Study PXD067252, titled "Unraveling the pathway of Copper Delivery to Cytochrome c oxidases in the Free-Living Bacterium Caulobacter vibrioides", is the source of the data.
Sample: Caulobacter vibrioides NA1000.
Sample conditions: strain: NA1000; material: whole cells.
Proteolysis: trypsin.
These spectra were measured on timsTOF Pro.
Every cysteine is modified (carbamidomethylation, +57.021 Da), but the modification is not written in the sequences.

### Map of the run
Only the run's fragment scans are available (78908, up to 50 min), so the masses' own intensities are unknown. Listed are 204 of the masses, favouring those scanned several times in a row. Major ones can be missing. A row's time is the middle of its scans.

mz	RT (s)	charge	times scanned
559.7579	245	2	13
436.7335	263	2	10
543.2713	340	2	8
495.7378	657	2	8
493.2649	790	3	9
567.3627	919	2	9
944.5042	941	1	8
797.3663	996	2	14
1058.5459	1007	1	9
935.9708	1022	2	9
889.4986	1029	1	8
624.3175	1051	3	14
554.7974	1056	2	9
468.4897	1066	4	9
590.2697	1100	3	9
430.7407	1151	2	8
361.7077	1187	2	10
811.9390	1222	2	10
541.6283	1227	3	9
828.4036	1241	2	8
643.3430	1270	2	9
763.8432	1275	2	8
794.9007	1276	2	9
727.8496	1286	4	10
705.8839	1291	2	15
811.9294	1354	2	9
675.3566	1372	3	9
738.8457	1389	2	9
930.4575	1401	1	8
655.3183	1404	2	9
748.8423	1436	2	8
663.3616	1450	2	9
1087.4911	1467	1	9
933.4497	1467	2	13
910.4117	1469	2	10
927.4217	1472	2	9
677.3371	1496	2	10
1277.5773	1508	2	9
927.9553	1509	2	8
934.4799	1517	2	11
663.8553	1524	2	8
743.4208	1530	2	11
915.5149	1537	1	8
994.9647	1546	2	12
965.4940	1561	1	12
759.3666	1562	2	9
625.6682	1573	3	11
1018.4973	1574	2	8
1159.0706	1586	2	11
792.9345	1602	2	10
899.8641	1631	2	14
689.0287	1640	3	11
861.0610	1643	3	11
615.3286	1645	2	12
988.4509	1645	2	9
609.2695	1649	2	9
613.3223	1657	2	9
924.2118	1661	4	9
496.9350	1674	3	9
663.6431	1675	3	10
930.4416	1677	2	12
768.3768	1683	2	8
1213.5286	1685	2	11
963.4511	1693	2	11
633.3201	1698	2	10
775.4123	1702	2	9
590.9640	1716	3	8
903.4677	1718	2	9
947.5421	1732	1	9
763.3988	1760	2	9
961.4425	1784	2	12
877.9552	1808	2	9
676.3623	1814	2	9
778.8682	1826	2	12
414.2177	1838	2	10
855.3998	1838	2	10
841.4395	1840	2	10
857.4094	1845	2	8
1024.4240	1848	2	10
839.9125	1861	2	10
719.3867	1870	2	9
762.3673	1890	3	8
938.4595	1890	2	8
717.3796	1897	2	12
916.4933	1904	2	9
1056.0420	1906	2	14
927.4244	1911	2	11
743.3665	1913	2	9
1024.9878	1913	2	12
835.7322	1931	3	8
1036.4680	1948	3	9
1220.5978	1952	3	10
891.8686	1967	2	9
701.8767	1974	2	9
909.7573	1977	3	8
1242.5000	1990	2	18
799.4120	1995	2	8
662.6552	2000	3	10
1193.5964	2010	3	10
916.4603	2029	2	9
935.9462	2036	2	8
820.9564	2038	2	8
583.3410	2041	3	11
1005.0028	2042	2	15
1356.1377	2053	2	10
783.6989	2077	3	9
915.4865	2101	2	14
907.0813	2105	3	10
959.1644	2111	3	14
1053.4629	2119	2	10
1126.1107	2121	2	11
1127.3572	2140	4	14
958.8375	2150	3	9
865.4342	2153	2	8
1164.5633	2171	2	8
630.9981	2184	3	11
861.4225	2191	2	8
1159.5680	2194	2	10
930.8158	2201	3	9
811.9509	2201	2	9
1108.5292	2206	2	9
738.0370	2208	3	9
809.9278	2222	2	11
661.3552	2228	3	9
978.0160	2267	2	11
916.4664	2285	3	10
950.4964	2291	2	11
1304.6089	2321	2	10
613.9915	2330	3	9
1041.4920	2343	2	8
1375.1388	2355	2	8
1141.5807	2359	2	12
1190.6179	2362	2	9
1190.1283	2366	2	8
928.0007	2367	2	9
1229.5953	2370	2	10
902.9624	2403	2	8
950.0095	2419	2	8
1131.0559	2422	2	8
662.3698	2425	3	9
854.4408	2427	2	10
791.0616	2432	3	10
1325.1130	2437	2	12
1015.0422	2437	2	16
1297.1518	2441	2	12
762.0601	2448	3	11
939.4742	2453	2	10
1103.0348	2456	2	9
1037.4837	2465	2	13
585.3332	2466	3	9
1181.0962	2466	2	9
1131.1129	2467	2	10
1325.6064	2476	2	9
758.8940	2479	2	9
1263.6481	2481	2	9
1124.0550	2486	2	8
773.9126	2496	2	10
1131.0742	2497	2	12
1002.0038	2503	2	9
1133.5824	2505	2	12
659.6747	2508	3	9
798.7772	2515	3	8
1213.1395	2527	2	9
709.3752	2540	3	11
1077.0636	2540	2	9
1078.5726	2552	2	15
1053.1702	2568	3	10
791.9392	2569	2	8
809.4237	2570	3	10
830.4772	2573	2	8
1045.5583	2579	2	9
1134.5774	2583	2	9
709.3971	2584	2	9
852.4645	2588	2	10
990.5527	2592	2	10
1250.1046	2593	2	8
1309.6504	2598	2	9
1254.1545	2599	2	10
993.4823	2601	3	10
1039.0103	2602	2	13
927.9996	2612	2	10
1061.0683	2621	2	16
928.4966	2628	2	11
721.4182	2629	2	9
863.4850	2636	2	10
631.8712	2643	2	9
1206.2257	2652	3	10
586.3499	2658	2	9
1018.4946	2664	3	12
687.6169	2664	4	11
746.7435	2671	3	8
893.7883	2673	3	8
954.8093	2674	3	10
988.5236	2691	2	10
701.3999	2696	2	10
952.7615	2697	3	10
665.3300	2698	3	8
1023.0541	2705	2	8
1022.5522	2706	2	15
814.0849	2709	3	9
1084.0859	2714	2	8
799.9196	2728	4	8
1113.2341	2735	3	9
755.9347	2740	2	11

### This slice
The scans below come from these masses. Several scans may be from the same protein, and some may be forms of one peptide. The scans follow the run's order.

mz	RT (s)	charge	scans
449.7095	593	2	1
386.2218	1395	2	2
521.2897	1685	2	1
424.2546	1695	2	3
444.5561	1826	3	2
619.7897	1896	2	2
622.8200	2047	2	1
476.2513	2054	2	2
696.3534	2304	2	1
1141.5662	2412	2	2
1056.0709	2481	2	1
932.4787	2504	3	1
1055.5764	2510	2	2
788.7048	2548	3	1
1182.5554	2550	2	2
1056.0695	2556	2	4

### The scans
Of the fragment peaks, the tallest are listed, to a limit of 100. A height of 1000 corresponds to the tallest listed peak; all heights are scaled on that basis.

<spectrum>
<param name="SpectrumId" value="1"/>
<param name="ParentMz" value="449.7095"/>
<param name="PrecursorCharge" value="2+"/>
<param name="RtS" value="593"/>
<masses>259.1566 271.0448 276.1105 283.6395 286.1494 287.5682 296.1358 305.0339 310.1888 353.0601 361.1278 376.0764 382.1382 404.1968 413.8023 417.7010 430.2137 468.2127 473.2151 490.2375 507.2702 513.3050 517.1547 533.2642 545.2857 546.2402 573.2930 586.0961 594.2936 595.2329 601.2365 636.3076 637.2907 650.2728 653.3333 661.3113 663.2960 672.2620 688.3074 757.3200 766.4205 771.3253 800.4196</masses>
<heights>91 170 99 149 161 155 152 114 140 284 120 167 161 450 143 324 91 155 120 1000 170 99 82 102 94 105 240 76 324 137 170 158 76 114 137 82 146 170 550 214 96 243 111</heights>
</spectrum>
Candidate: FRDAM[+15.9949]DK
Estimated confidence: 85%
Also possible: another sequence or form - 15%
From: Carbamoyl phosphate synthase large chain (carB, Q9A4D6)
Ions assigned:
b4-NH3+: 473.2151
b4+: 490.2375
y5+: 595.2329
b6-CH4SO+: 688.3074

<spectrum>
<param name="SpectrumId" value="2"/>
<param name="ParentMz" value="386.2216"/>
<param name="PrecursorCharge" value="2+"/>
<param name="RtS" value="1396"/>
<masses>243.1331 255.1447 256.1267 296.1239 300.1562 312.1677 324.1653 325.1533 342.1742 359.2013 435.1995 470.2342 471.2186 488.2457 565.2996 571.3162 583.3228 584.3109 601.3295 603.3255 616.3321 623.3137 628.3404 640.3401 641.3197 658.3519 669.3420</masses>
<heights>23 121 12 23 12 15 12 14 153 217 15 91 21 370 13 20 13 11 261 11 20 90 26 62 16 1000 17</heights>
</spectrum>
Candidate: LGLESPR
Estimated confidence: 99%
From: Carbamoyl phosphate synthase large chain (carB, Q9A4D6)
Ions assigned:
internal LE: 243.1331
y2-NH3+: 255.1447
internal GLE: 300.1562
y3-NH3+: 342.1742
y3+: 359.2013
y4-H2O+: 470.2342
y4-NH3+: 471.2186
y4+: 488.2457
y5-H2O+: 583.3228
y5-NH3+: 584.3109
y5+: 601.3295
y6-H2O+: 640.3401
y6-NH3+: 641.3197
y6+: 658.3519

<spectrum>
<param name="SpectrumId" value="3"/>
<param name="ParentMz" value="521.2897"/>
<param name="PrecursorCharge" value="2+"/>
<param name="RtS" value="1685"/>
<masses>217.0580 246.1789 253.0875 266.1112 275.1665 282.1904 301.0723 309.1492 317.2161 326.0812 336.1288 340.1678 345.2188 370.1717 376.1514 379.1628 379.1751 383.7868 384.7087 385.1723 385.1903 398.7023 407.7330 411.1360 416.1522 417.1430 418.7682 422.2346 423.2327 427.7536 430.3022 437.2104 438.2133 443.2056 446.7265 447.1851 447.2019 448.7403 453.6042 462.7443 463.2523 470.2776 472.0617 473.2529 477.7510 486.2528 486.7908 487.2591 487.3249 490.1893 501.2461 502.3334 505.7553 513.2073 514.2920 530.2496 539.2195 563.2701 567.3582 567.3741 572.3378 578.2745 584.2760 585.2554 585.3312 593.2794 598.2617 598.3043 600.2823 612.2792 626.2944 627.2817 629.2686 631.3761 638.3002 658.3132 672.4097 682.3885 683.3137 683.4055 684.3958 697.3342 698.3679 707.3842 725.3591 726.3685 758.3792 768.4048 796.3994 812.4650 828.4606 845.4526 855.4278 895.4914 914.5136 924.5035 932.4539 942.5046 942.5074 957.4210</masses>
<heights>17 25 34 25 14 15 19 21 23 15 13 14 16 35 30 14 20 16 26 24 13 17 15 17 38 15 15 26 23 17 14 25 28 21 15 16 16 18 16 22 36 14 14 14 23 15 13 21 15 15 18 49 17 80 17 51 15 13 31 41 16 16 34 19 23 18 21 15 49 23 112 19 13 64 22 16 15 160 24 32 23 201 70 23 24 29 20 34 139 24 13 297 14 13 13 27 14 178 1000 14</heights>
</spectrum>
Candidate: VPYDHIAVK
Estimated confidence: 99%
From: Carbamoyl phosphate synthase large chain (carB, Q9A4D6)
Ions assigned:
y2+: 246.1789
y3+: 317.2161
internal PYD: 376.1514
b7++: 398.7023
y7++: 423.2327
y4+: 430.3022
y8-H2O++: 462.7443
internal PYDH: 513.2073
y5+: 567.3582
b5+: 612.2792
internal PYDHI: 626.2944
y6+: 682.3885
internal PYDHIA: 697.3342
b6+: 725.3591
a7+: 768.4048
b7+: 796.3994
y7+: 845.4526
y8-H2O+: 924.5035
y8+: 942.5046

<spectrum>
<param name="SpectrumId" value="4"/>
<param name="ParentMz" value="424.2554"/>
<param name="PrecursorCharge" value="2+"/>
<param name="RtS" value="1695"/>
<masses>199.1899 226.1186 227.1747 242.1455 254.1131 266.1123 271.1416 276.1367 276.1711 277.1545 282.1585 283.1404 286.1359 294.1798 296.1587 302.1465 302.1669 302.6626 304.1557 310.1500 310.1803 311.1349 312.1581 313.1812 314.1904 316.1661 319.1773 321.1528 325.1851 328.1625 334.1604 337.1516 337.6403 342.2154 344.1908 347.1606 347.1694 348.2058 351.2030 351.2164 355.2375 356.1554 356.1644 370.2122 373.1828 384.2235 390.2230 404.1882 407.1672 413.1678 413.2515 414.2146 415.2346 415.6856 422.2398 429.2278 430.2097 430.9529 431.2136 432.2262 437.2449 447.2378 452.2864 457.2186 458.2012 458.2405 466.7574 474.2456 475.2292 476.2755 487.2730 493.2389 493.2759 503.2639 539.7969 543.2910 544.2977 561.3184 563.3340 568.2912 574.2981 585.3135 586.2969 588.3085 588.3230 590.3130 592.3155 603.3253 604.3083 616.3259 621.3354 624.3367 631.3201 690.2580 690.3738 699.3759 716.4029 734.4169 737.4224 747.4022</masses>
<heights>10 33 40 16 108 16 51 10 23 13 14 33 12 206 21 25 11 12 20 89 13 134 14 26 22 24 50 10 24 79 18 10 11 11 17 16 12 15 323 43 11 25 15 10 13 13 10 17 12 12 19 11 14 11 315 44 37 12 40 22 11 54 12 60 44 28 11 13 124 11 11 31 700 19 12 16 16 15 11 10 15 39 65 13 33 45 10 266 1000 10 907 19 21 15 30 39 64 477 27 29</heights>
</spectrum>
Candidate: LLQAAGFK
Estimated confidence: 99%
From: Carbamoyl phosphate synthase large chain (carB, Q9A4D6)
Ions assigned:
b2+: 227.1747
internal QAA: 271.1416
y2-H2O+: 276.1711
y2-NH3+: 277.1545
y2+: 294.1798
y6-NH3++: 302.6626
internal QAAG: 328.1625
internal AAGF: 347.1694
y3+: 351.2030
b3+: 355.2375
internal LQAA: 384.2235
y4+: 422.2398
y5+: 493.2759
y6-NH3+: 604.3083
y6+: 621.3354
y7+: 734.4169

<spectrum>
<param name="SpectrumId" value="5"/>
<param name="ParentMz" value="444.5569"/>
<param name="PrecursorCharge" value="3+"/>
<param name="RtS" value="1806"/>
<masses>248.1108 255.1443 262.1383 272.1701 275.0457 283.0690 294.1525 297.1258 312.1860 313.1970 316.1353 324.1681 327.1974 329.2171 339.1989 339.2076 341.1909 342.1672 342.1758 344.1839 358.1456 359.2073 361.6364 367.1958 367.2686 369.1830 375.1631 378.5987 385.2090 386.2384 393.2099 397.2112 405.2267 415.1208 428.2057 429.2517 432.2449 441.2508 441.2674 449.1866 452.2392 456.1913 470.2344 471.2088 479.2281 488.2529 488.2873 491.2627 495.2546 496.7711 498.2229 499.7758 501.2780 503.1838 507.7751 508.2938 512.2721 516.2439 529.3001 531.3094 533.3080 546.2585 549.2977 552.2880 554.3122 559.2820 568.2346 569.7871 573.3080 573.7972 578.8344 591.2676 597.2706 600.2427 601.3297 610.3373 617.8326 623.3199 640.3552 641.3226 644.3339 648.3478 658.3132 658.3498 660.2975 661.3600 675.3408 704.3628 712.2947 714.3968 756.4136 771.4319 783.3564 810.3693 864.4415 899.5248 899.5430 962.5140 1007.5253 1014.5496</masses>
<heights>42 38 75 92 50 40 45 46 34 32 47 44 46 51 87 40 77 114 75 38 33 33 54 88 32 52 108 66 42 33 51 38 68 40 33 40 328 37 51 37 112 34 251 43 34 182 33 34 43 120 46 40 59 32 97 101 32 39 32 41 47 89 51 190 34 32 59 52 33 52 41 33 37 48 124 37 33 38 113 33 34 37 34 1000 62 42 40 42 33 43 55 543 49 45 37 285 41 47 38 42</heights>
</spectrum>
Compared with scan 2, the neutral mass is about 560.22 Da heavier. The peaks in common include that scan's y3+, y4+, y5+ and y6+.
Candidate: DAMDKLGLESPR
Estimated confidence: 99%
From: Carbamoyl phosphate synthase large chain (carB, Q9A4D6)
Ions assigned:
y2-NH3+: 255.1443
y2+: 272.1701
y3-H2O+: 341.1909
y3-NH3+: 342.1758
y3+: 359.2073
b4-H2O+: 415.1208
y8-H2O++: 441.2674
y4-H2O+: 470.2344
y4+: 488.2529
y9++: 507.7751
y10++: 573.3080
y5+: 601.3297
y6-NH3+: 641.3226
y6+: 658.3498
y7+: 771.4319
y8+: 899.5248
y9+: 1014.5496

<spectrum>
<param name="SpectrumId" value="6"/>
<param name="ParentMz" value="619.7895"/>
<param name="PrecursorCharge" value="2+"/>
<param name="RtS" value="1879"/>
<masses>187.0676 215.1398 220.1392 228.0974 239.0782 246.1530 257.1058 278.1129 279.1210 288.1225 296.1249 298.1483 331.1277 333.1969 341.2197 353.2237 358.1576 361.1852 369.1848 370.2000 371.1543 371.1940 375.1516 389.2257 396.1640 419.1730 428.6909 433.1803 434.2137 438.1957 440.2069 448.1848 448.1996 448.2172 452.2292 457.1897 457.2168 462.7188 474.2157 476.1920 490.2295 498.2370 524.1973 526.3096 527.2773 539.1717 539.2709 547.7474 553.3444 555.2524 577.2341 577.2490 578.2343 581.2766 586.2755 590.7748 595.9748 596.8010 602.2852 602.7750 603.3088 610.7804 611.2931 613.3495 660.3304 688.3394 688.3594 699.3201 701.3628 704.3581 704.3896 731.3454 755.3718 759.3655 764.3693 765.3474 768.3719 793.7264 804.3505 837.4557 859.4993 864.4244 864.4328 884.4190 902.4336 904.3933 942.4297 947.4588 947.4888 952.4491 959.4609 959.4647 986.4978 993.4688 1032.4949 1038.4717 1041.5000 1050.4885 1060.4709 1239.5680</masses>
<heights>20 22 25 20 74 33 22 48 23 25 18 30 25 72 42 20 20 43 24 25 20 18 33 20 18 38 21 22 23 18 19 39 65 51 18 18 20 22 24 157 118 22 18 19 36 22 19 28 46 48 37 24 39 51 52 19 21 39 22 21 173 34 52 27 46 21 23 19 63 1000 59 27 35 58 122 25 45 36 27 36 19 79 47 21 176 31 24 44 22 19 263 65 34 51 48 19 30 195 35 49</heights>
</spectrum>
Candidate: STGEVM[+15.9949]GLDWK
Estimated confidence: 90%
From: Carbamoyl phosphate synthase large chain (carB, Q9A4D6)
Ions assigned:
b3-H2O+: 228.0974
y2+: 333.1969
b4+: 375.1516
y3+: 448.2172
b5+: 474.2157
precursor-H2O++: 610.7804
y6-CH4SO+: 701.3628
y6+: 765.3474
y7+: 864.4244
y8+: 993.4688
y9-H2O+: 1032.4949
y9+: 1050.4885

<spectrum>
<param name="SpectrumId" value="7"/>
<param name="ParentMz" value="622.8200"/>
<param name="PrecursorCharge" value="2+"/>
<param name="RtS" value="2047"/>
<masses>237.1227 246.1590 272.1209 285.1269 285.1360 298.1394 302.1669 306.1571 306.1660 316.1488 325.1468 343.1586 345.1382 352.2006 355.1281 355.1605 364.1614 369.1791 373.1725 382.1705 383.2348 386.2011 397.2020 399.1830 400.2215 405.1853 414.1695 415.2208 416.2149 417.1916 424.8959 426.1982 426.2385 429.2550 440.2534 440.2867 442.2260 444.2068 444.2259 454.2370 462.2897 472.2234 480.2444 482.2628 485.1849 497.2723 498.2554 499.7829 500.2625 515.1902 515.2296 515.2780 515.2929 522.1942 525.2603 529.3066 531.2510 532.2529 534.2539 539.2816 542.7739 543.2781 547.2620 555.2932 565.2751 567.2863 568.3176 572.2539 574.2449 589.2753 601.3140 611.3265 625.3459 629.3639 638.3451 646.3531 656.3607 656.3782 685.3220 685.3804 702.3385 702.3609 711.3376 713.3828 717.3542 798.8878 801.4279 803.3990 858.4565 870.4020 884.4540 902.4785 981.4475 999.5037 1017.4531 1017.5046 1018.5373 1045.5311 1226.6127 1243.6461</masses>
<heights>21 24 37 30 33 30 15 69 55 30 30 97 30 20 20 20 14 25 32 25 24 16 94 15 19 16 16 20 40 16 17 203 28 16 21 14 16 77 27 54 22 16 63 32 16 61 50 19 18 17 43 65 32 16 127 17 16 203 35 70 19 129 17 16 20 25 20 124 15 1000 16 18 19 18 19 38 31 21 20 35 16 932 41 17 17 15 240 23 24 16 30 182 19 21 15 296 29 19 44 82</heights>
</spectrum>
Candidate: AGVDTVLGPEMR
Estimated confidence: 99%
From: Carbamoyl phosphate synthase large chain (carB, Q9A4D6)
Ions assigned:
internal VDT-H2O: 298.1394
y2+: 306.1571
internal VDT: 316.1488
b4-H2O+: 325.1468
b4+: 343.1586
internal GVDT: 373.1725
internal VDTV: 415.2208
a5+: 416.2149
y3-H2O+: 417.1916
b5-H2O+: 426.1982
b5+: 444.2068
y4-NH3+: 515.2296
a6+: 515.2780
b6-H2O+: 525.2603
y4+: 532.2529
b6+: 543.2781
y5-NH3+: 572.2539
y5+: 589.2753
b7-H2O+: 638.3451
b7+: 656.3607
y6-NH3+: 685.3220
y6+: 702.3609
b8+: 713.3828
y7+: 801.4279
y8-H2O+: 884.4540
y8+: 902.4785
y9-H2O+: 999.5037
y9+: 1017.5046

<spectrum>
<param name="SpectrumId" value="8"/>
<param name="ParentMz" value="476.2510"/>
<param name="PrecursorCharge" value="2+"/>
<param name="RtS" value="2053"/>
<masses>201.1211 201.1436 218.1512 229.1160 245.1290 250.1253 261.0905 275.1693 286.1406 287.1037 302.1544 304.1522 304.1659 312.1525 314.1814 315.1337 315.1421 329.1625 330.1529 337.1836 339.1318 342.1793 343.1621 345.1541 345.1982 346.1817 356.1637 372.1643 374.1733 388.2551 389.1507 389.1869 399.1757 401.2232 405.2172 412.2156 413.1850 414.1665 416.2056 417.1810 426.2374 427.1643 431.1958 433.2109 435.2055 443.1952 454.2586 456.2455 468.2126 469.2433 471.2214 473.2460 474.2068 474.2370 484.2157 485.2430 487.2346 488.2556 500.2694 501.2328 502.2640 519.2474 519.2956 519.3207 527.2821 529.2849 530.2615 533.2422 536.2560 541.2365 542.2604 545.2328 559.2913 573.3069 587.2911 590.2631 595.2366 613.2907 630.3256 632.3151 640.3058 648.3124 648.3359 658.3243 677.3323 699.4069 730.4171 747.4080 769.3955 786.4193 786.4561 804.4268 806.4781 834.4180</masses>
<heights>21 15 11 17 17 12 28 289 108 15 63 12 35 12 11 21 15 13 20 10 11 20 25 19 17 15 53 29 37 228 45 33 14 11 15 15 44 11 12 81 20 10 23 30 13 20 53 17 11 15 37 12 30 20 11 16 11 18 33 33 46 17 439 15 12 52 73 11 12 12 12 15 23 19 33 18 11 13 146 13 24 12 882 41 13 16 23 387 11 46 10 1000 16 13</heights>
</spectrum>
Candidate: FGVEMIGAK
Estimated confidence: 99%
From: Carbamoyl phosphate synthase large chain (carB, Q9A4D6)
Ions assigned:
y2-NH3+: 201.1211
y2+: 218.1512
internal VE: 229.1160
internal EM: 261.0905
y3+: 275.1693
internal GVE: 286.1406
internal MIG: 302.1544
b3+: 304.1659
internal EMI-H2O: 356.1637
internal EMI: 374.1733
y4+: 388.2551
internal GVEM: 417.1810
internal EMIG: 431.1958
b4+: 433.2109
internal VEMI: 473.2460
y5-NH3+: 502.2640
y5+: 519.2956
y6-H2O+: 630.3256
y6+: 648.3359
b6+: 677.3323
y7+: 747.4080
y8-H2O+: 786.4193
y8+: 804.4268

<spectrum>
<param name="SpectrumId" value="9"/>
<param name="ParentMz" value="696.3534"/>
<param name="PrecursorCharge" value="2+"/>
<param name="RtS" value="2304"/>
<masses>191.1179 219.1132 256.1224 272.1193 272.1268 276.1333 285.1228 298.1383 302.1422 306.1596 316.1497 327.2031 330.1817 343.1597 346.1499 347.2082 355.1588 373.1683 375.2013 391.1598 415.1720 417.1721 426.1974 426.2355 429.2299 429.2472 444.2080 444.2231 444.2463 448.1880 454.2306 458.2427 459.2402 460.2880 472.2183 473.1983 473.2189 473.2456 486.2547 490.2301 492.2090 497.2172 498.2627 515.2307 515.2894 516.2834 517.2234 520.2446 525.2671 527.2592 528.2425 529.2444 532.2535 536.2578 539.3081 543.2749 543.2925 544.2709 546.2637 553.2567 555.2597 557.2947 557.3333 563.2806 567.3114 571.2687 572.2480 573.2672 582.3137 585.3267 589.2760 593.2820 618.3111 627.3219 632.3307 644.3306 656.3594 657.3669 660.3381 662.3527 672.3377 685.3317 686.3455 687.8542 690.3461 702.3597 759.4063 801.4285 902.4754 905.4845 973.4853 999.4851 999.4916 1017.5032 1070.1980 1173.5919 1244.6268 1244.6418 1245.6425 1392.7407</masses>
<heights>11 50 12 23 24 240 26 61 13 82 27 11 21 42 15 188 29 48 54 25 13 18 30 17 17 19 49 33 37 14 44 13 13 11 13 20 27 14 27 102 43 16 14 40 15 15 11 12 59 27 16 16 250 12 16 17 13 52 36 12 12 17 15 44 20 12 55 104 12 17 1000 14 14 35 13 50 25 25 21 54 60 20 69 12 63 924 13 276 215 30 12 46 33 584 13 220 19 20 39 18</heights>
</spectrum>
Compared with scan 7, the neutral mass is about 147.07 Da heavier. The peaks in common include that scan's y2+, y4+, y5+, y6+, y7+, y8+ and y9+. Moved by the same mass: that scan's b4+ to 490.2301 (b5+ here), b6+ to 690.3461 (b7+ here).
Candidate: FAGVDTVLGPEMR
Estimated confidence: 99%
From: Carbamoyl phosphate synthase large chain (carB, Q9A4D6)
Ions assigned:
a2+: 191.1179
b2+: 219.1132
b3+: 276.1333
internal VDT-H2O: 298.1383
y2+: 306.1596
internal VDT: 316.1497
internal AGVD: 343.1597
a4+: 347.2082
b4+: 375.2013
b5-H2O+: 472.2183
b5+: 490.2301
y4-NH3+: 515.2307
y4+: 532.2535
y5-H2O+: 571.2687
y5-NH3+: 572.2480
b6-H2O+: 573.2672
y5+: 589.2760
a7+: 662.3527
b7-H2O+: 672.3377
y6-NH3+: 685.3317
b7+: 690.3461
y6+: 702.3597
y7+: 801.4285
y8+: 902.4754
y9-H2O+: 999.4916
y9+: 1017.5032
y11+: 1173.5919
y12+: 1244.6268

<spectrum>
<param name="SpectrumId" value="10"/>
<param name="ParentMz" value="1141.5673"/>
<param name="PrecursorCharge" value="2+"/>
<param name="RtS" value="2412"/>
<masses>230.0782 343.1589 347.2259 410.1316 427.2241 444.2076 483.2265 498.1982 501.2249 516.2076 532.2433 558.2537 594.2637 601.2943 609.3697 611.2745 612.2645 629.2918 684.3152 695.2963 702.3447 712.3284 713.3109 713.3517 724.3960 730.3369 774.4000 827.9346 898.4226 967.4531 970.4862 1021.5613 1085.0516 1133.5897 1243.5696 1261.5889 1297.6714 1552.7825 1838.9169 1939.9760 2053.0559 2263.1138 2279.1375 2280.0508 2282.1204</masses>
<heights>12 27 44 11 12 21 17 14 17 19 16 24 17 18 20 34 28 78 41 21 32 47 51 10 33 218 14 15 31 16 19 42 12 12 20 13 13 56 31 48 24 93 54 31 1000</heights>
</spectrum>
Candidate: NDITGGATPASFEPSIDYVVTK
Estimated confidence: 99%
From: Carbamoyl phosphate synthase large chain (carB, Q9A4D6)
Ions assigned:
b2+: 230.0782
b3+: 343.1589
y3+: 347.2259
b4+: 444.2076
b5-H2O+: 483.2265
b5+: 501.2249
internal PASFE: 532.2433
b6+: 558.2537
a7+: 601.2943
y5+: 609.3697
b7-H2O+: 611.2745
b7-NH3+: 612.2645
b7+: 629.2918
a8+: 702.3447
b8-H2O+: 712.3284
b8-NH3+: 713.3109
y6+: 724.3960
b8+: 730.3369
b10+: 898.4226
b11-H2O+: 967.4531
y19++: 970.4862
y9+: 1021.5613
y10-NH3+: 1133.5897
b13-H2O+: 1243.5696
b13+: 1261.5889
y11+: 1297.6714
y14+: 1552.7825
y18+: 1838.9169
y19+: 1939.9760
y20+: 2053.0559
precursor+: 2282.1204

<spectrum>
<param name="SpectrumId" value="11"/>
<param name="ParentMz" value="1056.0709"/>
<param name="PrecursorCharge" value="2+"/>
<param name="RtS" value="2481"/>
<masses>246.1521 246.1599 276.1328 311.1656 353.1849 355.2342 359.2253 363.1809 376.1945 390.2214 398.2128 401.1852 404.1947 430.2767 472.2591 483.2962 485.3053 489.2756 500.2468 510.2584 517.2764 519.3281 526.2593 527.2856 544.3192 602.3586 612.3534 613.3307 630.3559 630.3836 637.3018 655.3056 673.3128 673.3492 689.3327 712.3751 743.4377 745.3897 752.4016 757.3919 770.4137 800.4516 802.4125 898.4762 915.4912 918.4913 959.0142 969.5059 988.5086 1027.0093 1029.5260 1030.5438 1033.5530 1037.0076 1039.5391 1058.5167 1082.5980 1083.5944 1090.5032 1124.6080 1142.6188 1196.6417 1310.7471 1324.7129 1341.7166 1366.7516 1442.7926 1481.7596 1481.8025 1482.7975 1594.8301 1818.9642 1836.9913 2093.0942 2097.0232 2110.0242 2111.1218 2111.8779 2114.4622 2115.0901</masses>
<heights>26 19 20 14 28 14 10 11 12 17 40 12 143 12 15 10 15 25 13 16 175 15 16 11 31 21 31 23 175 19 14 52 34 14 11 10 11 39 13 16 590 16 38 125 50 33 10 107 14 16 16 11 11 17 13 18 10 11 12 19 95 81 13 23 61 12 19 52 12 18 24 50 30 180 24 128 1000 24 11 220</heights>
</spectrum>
Candidate: FQQLLN[+0.9840]GLNIAQPENAIAR
Estimated confidence: 99%
From: Carbamoyl phosphate synthase large chain (carB, Q9A4D6)
Ions assigned:
y2+: 246.1599
b2+: 276.1328
internal QLL: 355.2342
a3+: 376.1945
b3+: 404.1947
y4+: 430.2767
b4-NH3+: 500.2468
b4+: 517.2764
y5-NH3+: 527.2856
y5+: 544.3192
b5-H2O+: 612.3534
b5-NH3+: 613.3307
b5+: 630.3559
b6+: 745.3897
y7-H2O+: 752.4016
y7+: 770.4137
b7+: 802.4125
y8+: 898.4762
b8+: 915.4912
y17++: 918.4913
y9+: 969.5059
b9+: 1029.5260
y10+: 1082.5980
y10+ iso1: 1083.5944
b10-H2O+: 1124.6080
b10+: 1142.6188
y11+: 1196.6417
b12-NH3+: 1324.7129
b12+: 1341.7166
y13+: 1366.7516
y14+: 1481.7596
y15+: 1594.8301
y17-NH3+: 1818.9642
precursor+: 2111.1218

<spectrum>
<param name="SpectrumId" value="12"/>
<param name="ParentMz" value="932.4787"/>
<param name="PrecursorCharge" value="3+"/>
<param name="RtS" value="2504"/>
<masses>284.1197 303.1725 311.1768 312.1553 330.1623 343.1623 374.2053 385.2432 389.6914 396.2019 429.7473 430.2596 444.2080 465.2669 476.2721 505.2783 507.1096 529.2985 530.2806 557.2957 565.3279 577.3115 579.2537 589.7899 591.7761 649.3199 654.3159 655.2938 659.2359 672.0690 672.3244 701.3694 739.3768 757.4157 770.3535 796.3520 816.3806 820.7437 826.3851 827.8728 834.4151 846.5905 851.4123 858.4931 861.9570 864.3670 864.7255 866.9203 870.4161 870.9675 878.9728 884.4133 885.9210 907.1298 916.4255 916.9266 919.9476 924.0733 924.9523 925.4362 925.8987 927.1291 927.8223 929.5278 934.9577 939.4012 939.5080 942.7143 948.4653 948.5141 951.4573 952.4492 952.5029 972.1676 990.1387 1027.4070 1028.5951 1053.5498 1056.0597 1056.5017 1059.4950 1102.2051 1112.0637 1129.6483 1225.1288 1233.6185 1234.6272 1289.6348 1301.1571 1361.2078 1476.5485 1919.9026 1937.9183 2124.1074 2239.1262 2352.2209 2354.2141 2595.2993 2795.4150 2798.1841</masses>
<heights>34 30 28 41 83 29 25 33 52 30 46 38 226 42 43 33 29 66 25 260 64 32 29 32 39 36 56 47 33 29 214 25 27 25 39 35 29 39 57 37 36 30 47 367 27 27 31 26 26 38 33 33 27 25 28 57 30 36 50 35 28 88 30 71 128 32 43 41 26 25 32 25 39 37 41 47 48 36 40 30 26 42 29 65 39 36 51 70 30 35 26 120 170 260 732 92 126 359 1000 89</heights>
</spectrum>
Candidate: SIENIDPMGVHTGDSITVAPALTLTDK
Estimated confidence: 99%
From: Carbamoyl phosphate synthase large chain (carB, Q9A4D6)
Ions assigned:
b3-H2O+: 312.1553
b3+: 330.1623
internal NID: 343.1623
internal ITVA: 385.2432
y8++: 429.7473
b4+: 444.2080
y9++: 465.2669
y4+: 476.2721
a5+: 529.2985
b5+: 557.2957
y11++: 565.3279
y5+: 577.3115
b6-H2O+: 654.3159
b6-NH3+: 655.2938
b6+: 672.3244
y8+: 858.4931
y17-NH3++: 861.9570
b17++: 884.4133
b18-H2O++: 924.9523
b18-NH3++: 925.4362
y9+: 929.5278
y19-H2O++: 939.5080
y19++: 948.5141
y10+: 1028.5951
y21-H2O++: 1053.5498
b10+: 1056.5017
y11+: 1129.6483
y24-NH3++: 1225.1288
y24++: 1233.6185
y25-NH3++: 1289.6348
b19-H2O+: 1919.9026
b19+: 1937.9183
y21+: 2124.1074
y22+: 2239.1262
y23+: 2352.2209
y25+: 2595.2993
precursor+: 2795.4150

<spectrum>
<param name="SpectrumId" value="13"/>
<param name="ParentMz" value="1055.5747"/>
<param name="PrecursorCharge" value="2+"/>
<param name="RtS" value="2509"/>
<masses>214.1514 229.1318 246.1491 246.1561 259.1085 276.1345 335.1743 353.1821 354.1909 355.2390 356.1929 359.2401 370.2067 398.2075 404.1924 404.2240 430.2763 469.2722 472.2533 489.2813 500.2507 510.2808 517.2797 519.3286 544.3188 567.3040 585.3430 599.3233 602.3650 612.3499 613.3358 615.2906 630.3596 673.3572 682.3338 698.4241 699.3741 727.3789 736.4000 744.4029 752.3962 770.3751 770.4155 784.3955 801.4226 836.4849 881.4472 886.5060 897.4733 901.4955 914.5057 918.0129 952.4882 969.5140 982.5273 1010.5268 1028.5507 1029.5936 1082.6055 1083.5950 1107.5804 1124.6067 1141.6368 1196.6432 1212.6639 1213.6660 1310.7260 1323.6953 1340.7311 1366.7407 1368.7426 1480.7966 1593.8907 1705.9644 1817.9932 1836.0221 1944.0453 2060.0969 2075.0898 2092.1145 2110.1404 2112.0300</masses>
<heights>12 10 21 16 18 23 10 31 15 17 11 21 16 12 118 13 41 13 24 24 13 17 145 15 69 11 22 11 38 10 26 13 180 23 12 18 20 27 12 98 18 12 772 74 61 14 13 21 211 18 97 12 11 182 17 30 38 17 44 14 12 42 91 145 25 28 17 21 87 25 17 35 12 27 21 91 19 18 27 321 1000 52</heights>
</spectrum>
Against scan 11, this peptide measures about 0.99 Da lighter. Shared peaks include scan 11's y2+, y4+, y5+, y7+, y9+, y10+, y11+ and y13+. Shifted by that mass: scan 11's b6+ to 744.4029, b7+ to 801.4226, b8+ to 914.5057, b9+ to 1028.5507, b10+ to 1141.6368.
Candidate: FQQLLNGLNIAQPENAIAR
Estimated confidence: 99%
From: Carbamoyl phosphate synthase large chain (carB, Q9A4D6)
Ions assigned:
y2-NH3+: 229.1318
y2+: 246.1561
b2-NH3+: 259.1085
b2+: 276.1345
y3+: 359.2401
internal QQL: 370.2067
b3+: 404.1924
y4+: 430.2763
a4+: 489.2813
b4-NH3+: 500.2507
b4+: 517.2797
y5+: 544.3188
a5+: 602.3650
b5-H2O+: 612.3499
b5-NH3+: 613.3358
b5+: 630.3596
y6+: 673.3572
b6-NH3+: 727.3789
b6+: 744.4029
y7-H2O+: 752.3962
y7+: 770.4155
b7-NH3+: 784.3955
b7+: 801.4226
y8-NH3+: 881.4472
b8-NH3+: 897.4733
b8+: 914.5057
y17++: 918.0129
y9-NH3+: 952.4882
y9+: 969.5140
b9+: 1028.5507
y10+: 1082.6055
b10-NH3+: 1124.6067
b10+: 1141.6368
y11+: 1196.6432
b11+: 1212.6639
b11+ iso1: 1213.6660
b12-NH3+: 1323.6953
b12+: 1340.7311
y13+: 1366.7407
y14+: 1480.7966
y17-NH3+: 1817.9932
precursor+: 2110.1404

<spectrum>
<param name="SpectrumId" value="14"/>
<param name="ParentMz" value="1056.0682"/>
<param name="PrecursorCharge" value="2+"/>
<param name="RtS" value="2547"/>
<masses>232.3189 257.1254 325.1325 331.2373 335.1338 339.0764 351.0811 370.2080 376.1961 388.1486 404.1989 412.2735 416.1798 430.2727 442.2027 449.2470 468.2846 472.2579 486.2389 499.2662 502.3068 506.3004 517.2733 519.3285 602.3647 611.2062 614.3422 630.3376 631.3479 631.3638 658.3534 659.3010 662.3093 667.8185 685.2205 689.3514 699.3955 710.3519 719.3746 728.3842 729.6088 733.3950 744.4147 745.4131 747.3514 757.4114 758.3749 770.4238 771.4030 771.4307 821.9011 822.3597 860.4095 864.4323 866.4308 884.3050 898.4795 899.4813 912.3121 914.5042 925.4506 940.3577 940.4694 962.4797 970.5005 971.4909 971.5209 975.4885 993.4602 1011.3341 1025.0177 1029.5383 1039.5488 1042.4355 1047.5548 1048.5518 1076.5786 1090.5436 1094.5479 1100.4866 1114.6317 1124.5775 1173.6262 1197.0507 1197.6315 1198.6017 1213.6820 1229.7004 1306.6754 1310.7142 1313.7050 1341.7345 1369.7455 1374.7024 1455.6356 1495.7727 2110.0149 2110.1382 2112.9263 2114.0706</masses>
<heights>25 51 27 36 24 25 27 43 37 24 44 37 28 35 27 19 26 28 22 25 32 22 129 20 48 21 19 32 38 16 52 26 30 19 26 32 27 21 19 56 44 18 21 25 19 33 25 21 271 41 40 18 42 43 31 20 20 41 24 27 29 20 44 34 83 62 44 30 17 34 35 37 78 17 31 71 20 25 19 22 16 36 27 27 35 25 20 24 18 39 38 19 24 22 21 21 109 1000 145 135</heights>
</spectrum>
Candidate: FQQLLNGLNIAQPEN[+0.9840]AIAR
Estimated confidence: 40%
Also possible: FQQLLNGLN[+0.9840]IAQPENAIAR - 15%; another sequence or form - 45%
From: Carbamoyl phosphate synthase large chain (carB, Q9A4D6), if the peptide is right
Ions assigned under the best match:
a3+: 376.1961
b3+: 404.1989
y4+: 430.2727
b4-H2O+: 499.2662
b4+: 517.2733
b6+: 744.4147
y7+: 771.4030
b8+: 914.5042
y9+: 970.5005
precursor-NH3++: 1047.5548
y11+: 1197.6315
y12+: 1310.7142

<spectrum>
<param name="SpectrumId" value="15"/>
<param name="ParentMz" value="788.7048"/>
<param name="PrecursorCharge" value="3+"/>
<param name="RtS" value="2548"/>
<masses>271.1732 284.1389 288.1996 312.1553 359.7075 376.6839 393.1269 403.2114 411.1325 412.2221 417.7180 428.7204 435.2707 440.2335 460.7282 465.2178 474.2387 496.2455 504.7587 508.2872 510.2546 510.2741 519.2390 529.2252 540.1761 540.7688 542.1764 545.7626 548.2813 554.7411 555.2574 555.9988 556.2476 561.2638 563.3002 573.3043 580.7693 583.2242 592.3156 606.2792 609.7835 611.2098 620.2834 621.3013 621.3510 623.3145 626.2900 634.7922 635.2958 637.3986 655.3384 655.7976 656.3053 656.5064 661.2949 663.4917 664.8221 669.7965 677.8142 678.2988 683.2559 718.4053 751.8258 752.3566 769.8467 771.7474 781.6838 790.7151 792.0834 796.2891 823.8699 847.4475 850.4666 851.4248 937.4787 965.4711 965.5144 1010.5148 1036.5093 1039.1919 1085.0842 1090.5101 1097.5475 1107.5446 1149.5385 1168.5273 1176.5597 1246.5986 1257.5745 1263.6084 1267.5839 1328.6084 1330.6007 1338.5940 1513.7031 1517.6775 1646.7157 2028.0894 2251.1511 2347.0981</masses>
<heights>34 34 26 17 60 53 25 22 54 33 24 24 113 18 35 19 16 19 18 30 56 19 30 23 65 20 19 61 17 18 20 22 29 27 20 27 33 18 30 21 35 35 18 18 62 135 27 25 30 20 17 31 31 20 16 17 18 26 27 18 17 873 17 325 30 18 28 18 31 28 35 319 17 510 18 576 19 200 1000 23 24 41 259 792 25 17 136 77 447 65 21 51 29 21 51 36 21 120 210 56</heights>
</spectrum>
Candidate: HGLTVDEVNAACSYEPWFLR
Estimated confidence: 99%
From: Carbamoyl phosphate synthase large chain (carB, Q9A4D6)
Ions assigned:
y2-NH3+: 271.1732
internal PW: 284.1389
y2+: 288.1996
b6++: 312.1553
y5++: 359.7075
b7++: 376.6839
internal CSY-H2O: 393.1269
internal CSY: 411.1325
y3+: 435.2707
b9-H2O++: 474.2387
b5+: 508.2872
internal CSYE: 540.1761
y8-NH3++: 540.7688
b11-NH3++: 545.7626
y9-H2O++: 620.2834
y4+: 621.3510
b6+: 623.3145
y10-H2O++: 655.7976
y10-NH3++: 656.3053
b13++: 677.8142
y5+: 718.4053
b7+: 752.3566
b15++: 823.8699
y6+: 847.4475
b8+: 851.4248
a9+: 937.4787
b9+: 965.4711
y7+: 1010.5148
b10+: 1036.5093
b11-NH3+: 1090.5101
y8+: 1097.5475
b11+: 1107.5446
y9+: 1257.5745
b12+: 1267.5839
y10+: 1328.6084
y12+: 1513.7031
b14+: 1517.6775
b15+: 1646.7157

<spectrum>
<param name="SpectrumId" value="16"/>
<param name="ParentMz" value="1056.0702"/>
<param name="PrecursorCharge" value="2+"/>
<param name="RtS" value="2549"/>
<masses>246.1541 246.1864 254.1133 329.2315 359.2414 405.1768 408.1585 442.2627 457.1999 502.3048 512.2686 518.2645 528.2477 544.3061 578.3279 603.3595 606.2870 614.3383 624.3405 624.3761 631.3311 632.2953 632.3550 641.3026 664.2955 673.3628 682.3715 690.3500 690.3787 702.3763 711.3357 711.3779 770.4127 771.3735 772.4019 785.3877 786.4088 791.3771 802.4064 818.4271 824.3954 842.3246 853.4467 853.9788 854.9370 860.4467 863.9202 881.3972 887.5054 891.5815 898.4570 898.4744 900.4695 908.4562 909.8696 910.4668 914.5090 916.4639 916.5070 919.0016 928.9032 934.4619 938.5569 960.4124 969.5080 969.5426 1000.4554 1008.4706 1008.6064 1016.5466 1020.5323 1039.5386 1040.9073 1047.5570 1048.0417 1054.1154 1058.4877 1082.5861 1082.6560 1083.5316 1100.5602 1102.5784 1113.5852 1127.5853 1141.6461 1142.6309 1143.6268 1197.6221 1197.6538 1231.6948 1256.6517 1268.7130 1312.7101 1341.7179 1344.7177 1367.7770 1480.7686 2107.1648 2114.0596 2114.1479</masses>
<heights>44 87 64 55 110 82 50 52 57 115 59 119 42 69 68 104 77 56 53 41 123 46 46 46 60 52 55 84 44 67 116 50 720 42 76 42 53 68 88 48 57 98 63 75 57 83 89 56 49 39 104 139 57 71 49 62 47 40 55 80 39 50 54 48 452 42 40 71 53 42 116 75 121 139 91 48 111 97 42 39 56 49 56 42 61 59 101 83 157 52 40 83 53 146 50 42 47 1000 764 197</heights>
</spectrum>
Same precursor as scan 11. A modification may sit on another residue here, which would move the fragments between the two sites. The peaks in common include scan 11's b7+, b10+, b12+, y2+, y7+, y8+, y9+ and y10+.
Candidate: FQ[+0.9840]QLLNGLNIAQPENAIAR
Estimated confidence: 65%
Also possible: FQQ[+0.9840]LLNGLNIAQPENAIAR - 30%
From: Carbamoyl phosphate synthase large chain (carB, Q9A4D6)
Ions assigned under the best match:
y2+: 246.1541
y3+: 359.2414
b3+: 405.1768
b4+: 518.2645
y6+: 673.3628
y7+: 770.4127
b7-NH3+: 785.3877
b7+: 802.4064
y16++: 853.9788
y8+: 898.4744
y9+: 969.5080
precursor-NH3++: 1047.5570
y10+: 1082.5861
b10+: 1142.6309
b12+: 1341.7179
y14+: 1480.7686

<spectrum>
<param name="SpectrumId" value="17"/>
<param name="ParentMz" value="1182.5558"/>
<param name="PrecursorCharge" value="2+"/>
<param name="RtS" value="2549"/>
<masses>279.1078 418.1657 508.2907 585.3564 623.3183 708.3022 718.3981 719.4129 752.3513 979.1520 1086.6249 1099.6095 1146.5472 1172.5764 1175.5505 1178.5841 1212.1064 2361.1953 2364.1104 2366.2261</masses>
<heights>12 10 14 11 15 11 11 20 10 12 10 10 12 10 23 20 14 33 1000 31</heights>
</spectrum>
Same neutral mass as scan 15, in a different charge state and at about the same time. Recurring here: scan 15's b5+, b6+, b7+ and y5+.
Candidate: HGLTVDEVNAACSYEPWFLR
Estimated confidence: 60%
Also possible: another sequence or form - 40%
From: Carbamoyl phosphate synthase large chain (carB, Q9A4D6), if the peptide is right
Ions assigned:
b5+: 508.2907
b6+: 623.3183
y5+: 718.3981
b7+: 752.3513
precursor+: 2364.1104

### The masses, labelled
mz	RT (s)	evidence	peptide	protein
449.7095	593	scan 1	FRDAM[+15.9949]DK	carB
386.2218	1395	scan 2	LGLESPR	carB
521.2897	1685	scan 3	VPYDHIAVK	carB
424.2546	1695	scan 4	LLQAAGFK	carB
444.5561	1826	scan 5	DAMDKLGLESPR	carB
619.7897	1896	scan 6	STGEVM[+15.9949]GLDWK	carB
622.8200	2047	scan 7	AGVDTVLGPEMR	carB
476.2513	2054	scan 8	FGVEMIGAK	carB
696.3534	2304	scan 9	FAGVDTVLGPEMR	carB
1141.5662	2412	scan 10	NDITGGATPASFEPSIDYVVTK	carB
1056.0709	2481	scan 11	FQQLLN[+0.9840]GLNIAQPENAIAR	carB
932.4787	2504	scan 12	SIENIDPMGVHTGDSITVAPALTLTDK	carB
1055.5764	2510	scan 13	FQQLLNGLNIAQPENAIAR	carB
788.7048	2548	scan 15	HGLTVDEVNAACSYEPWFLR	carB
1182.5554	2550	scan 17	HGLTVDEVNAACSYEPWFLR (uncertain)	carB, if the peptide is right
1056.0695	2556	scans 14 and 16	FQ[+0.9840]QLLNGLNIAQPENAIAR (site uncertain)	carB

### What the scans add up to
- Scans 1, 2, 3, 4, 5, 6, 7, 8, 9, 10, 11, 12, 13, 15 and 16: 13 peptides of Carbamoyl phosphate synthase large chain (carB, Q9A4D6). These scans cover residues 111-119, 132-145, 233-259, 337-358, 448-467, 690-708, 899-907, 916-939 and 989-996 of its 1099 residues. Scans 14 and 17 may belong here too.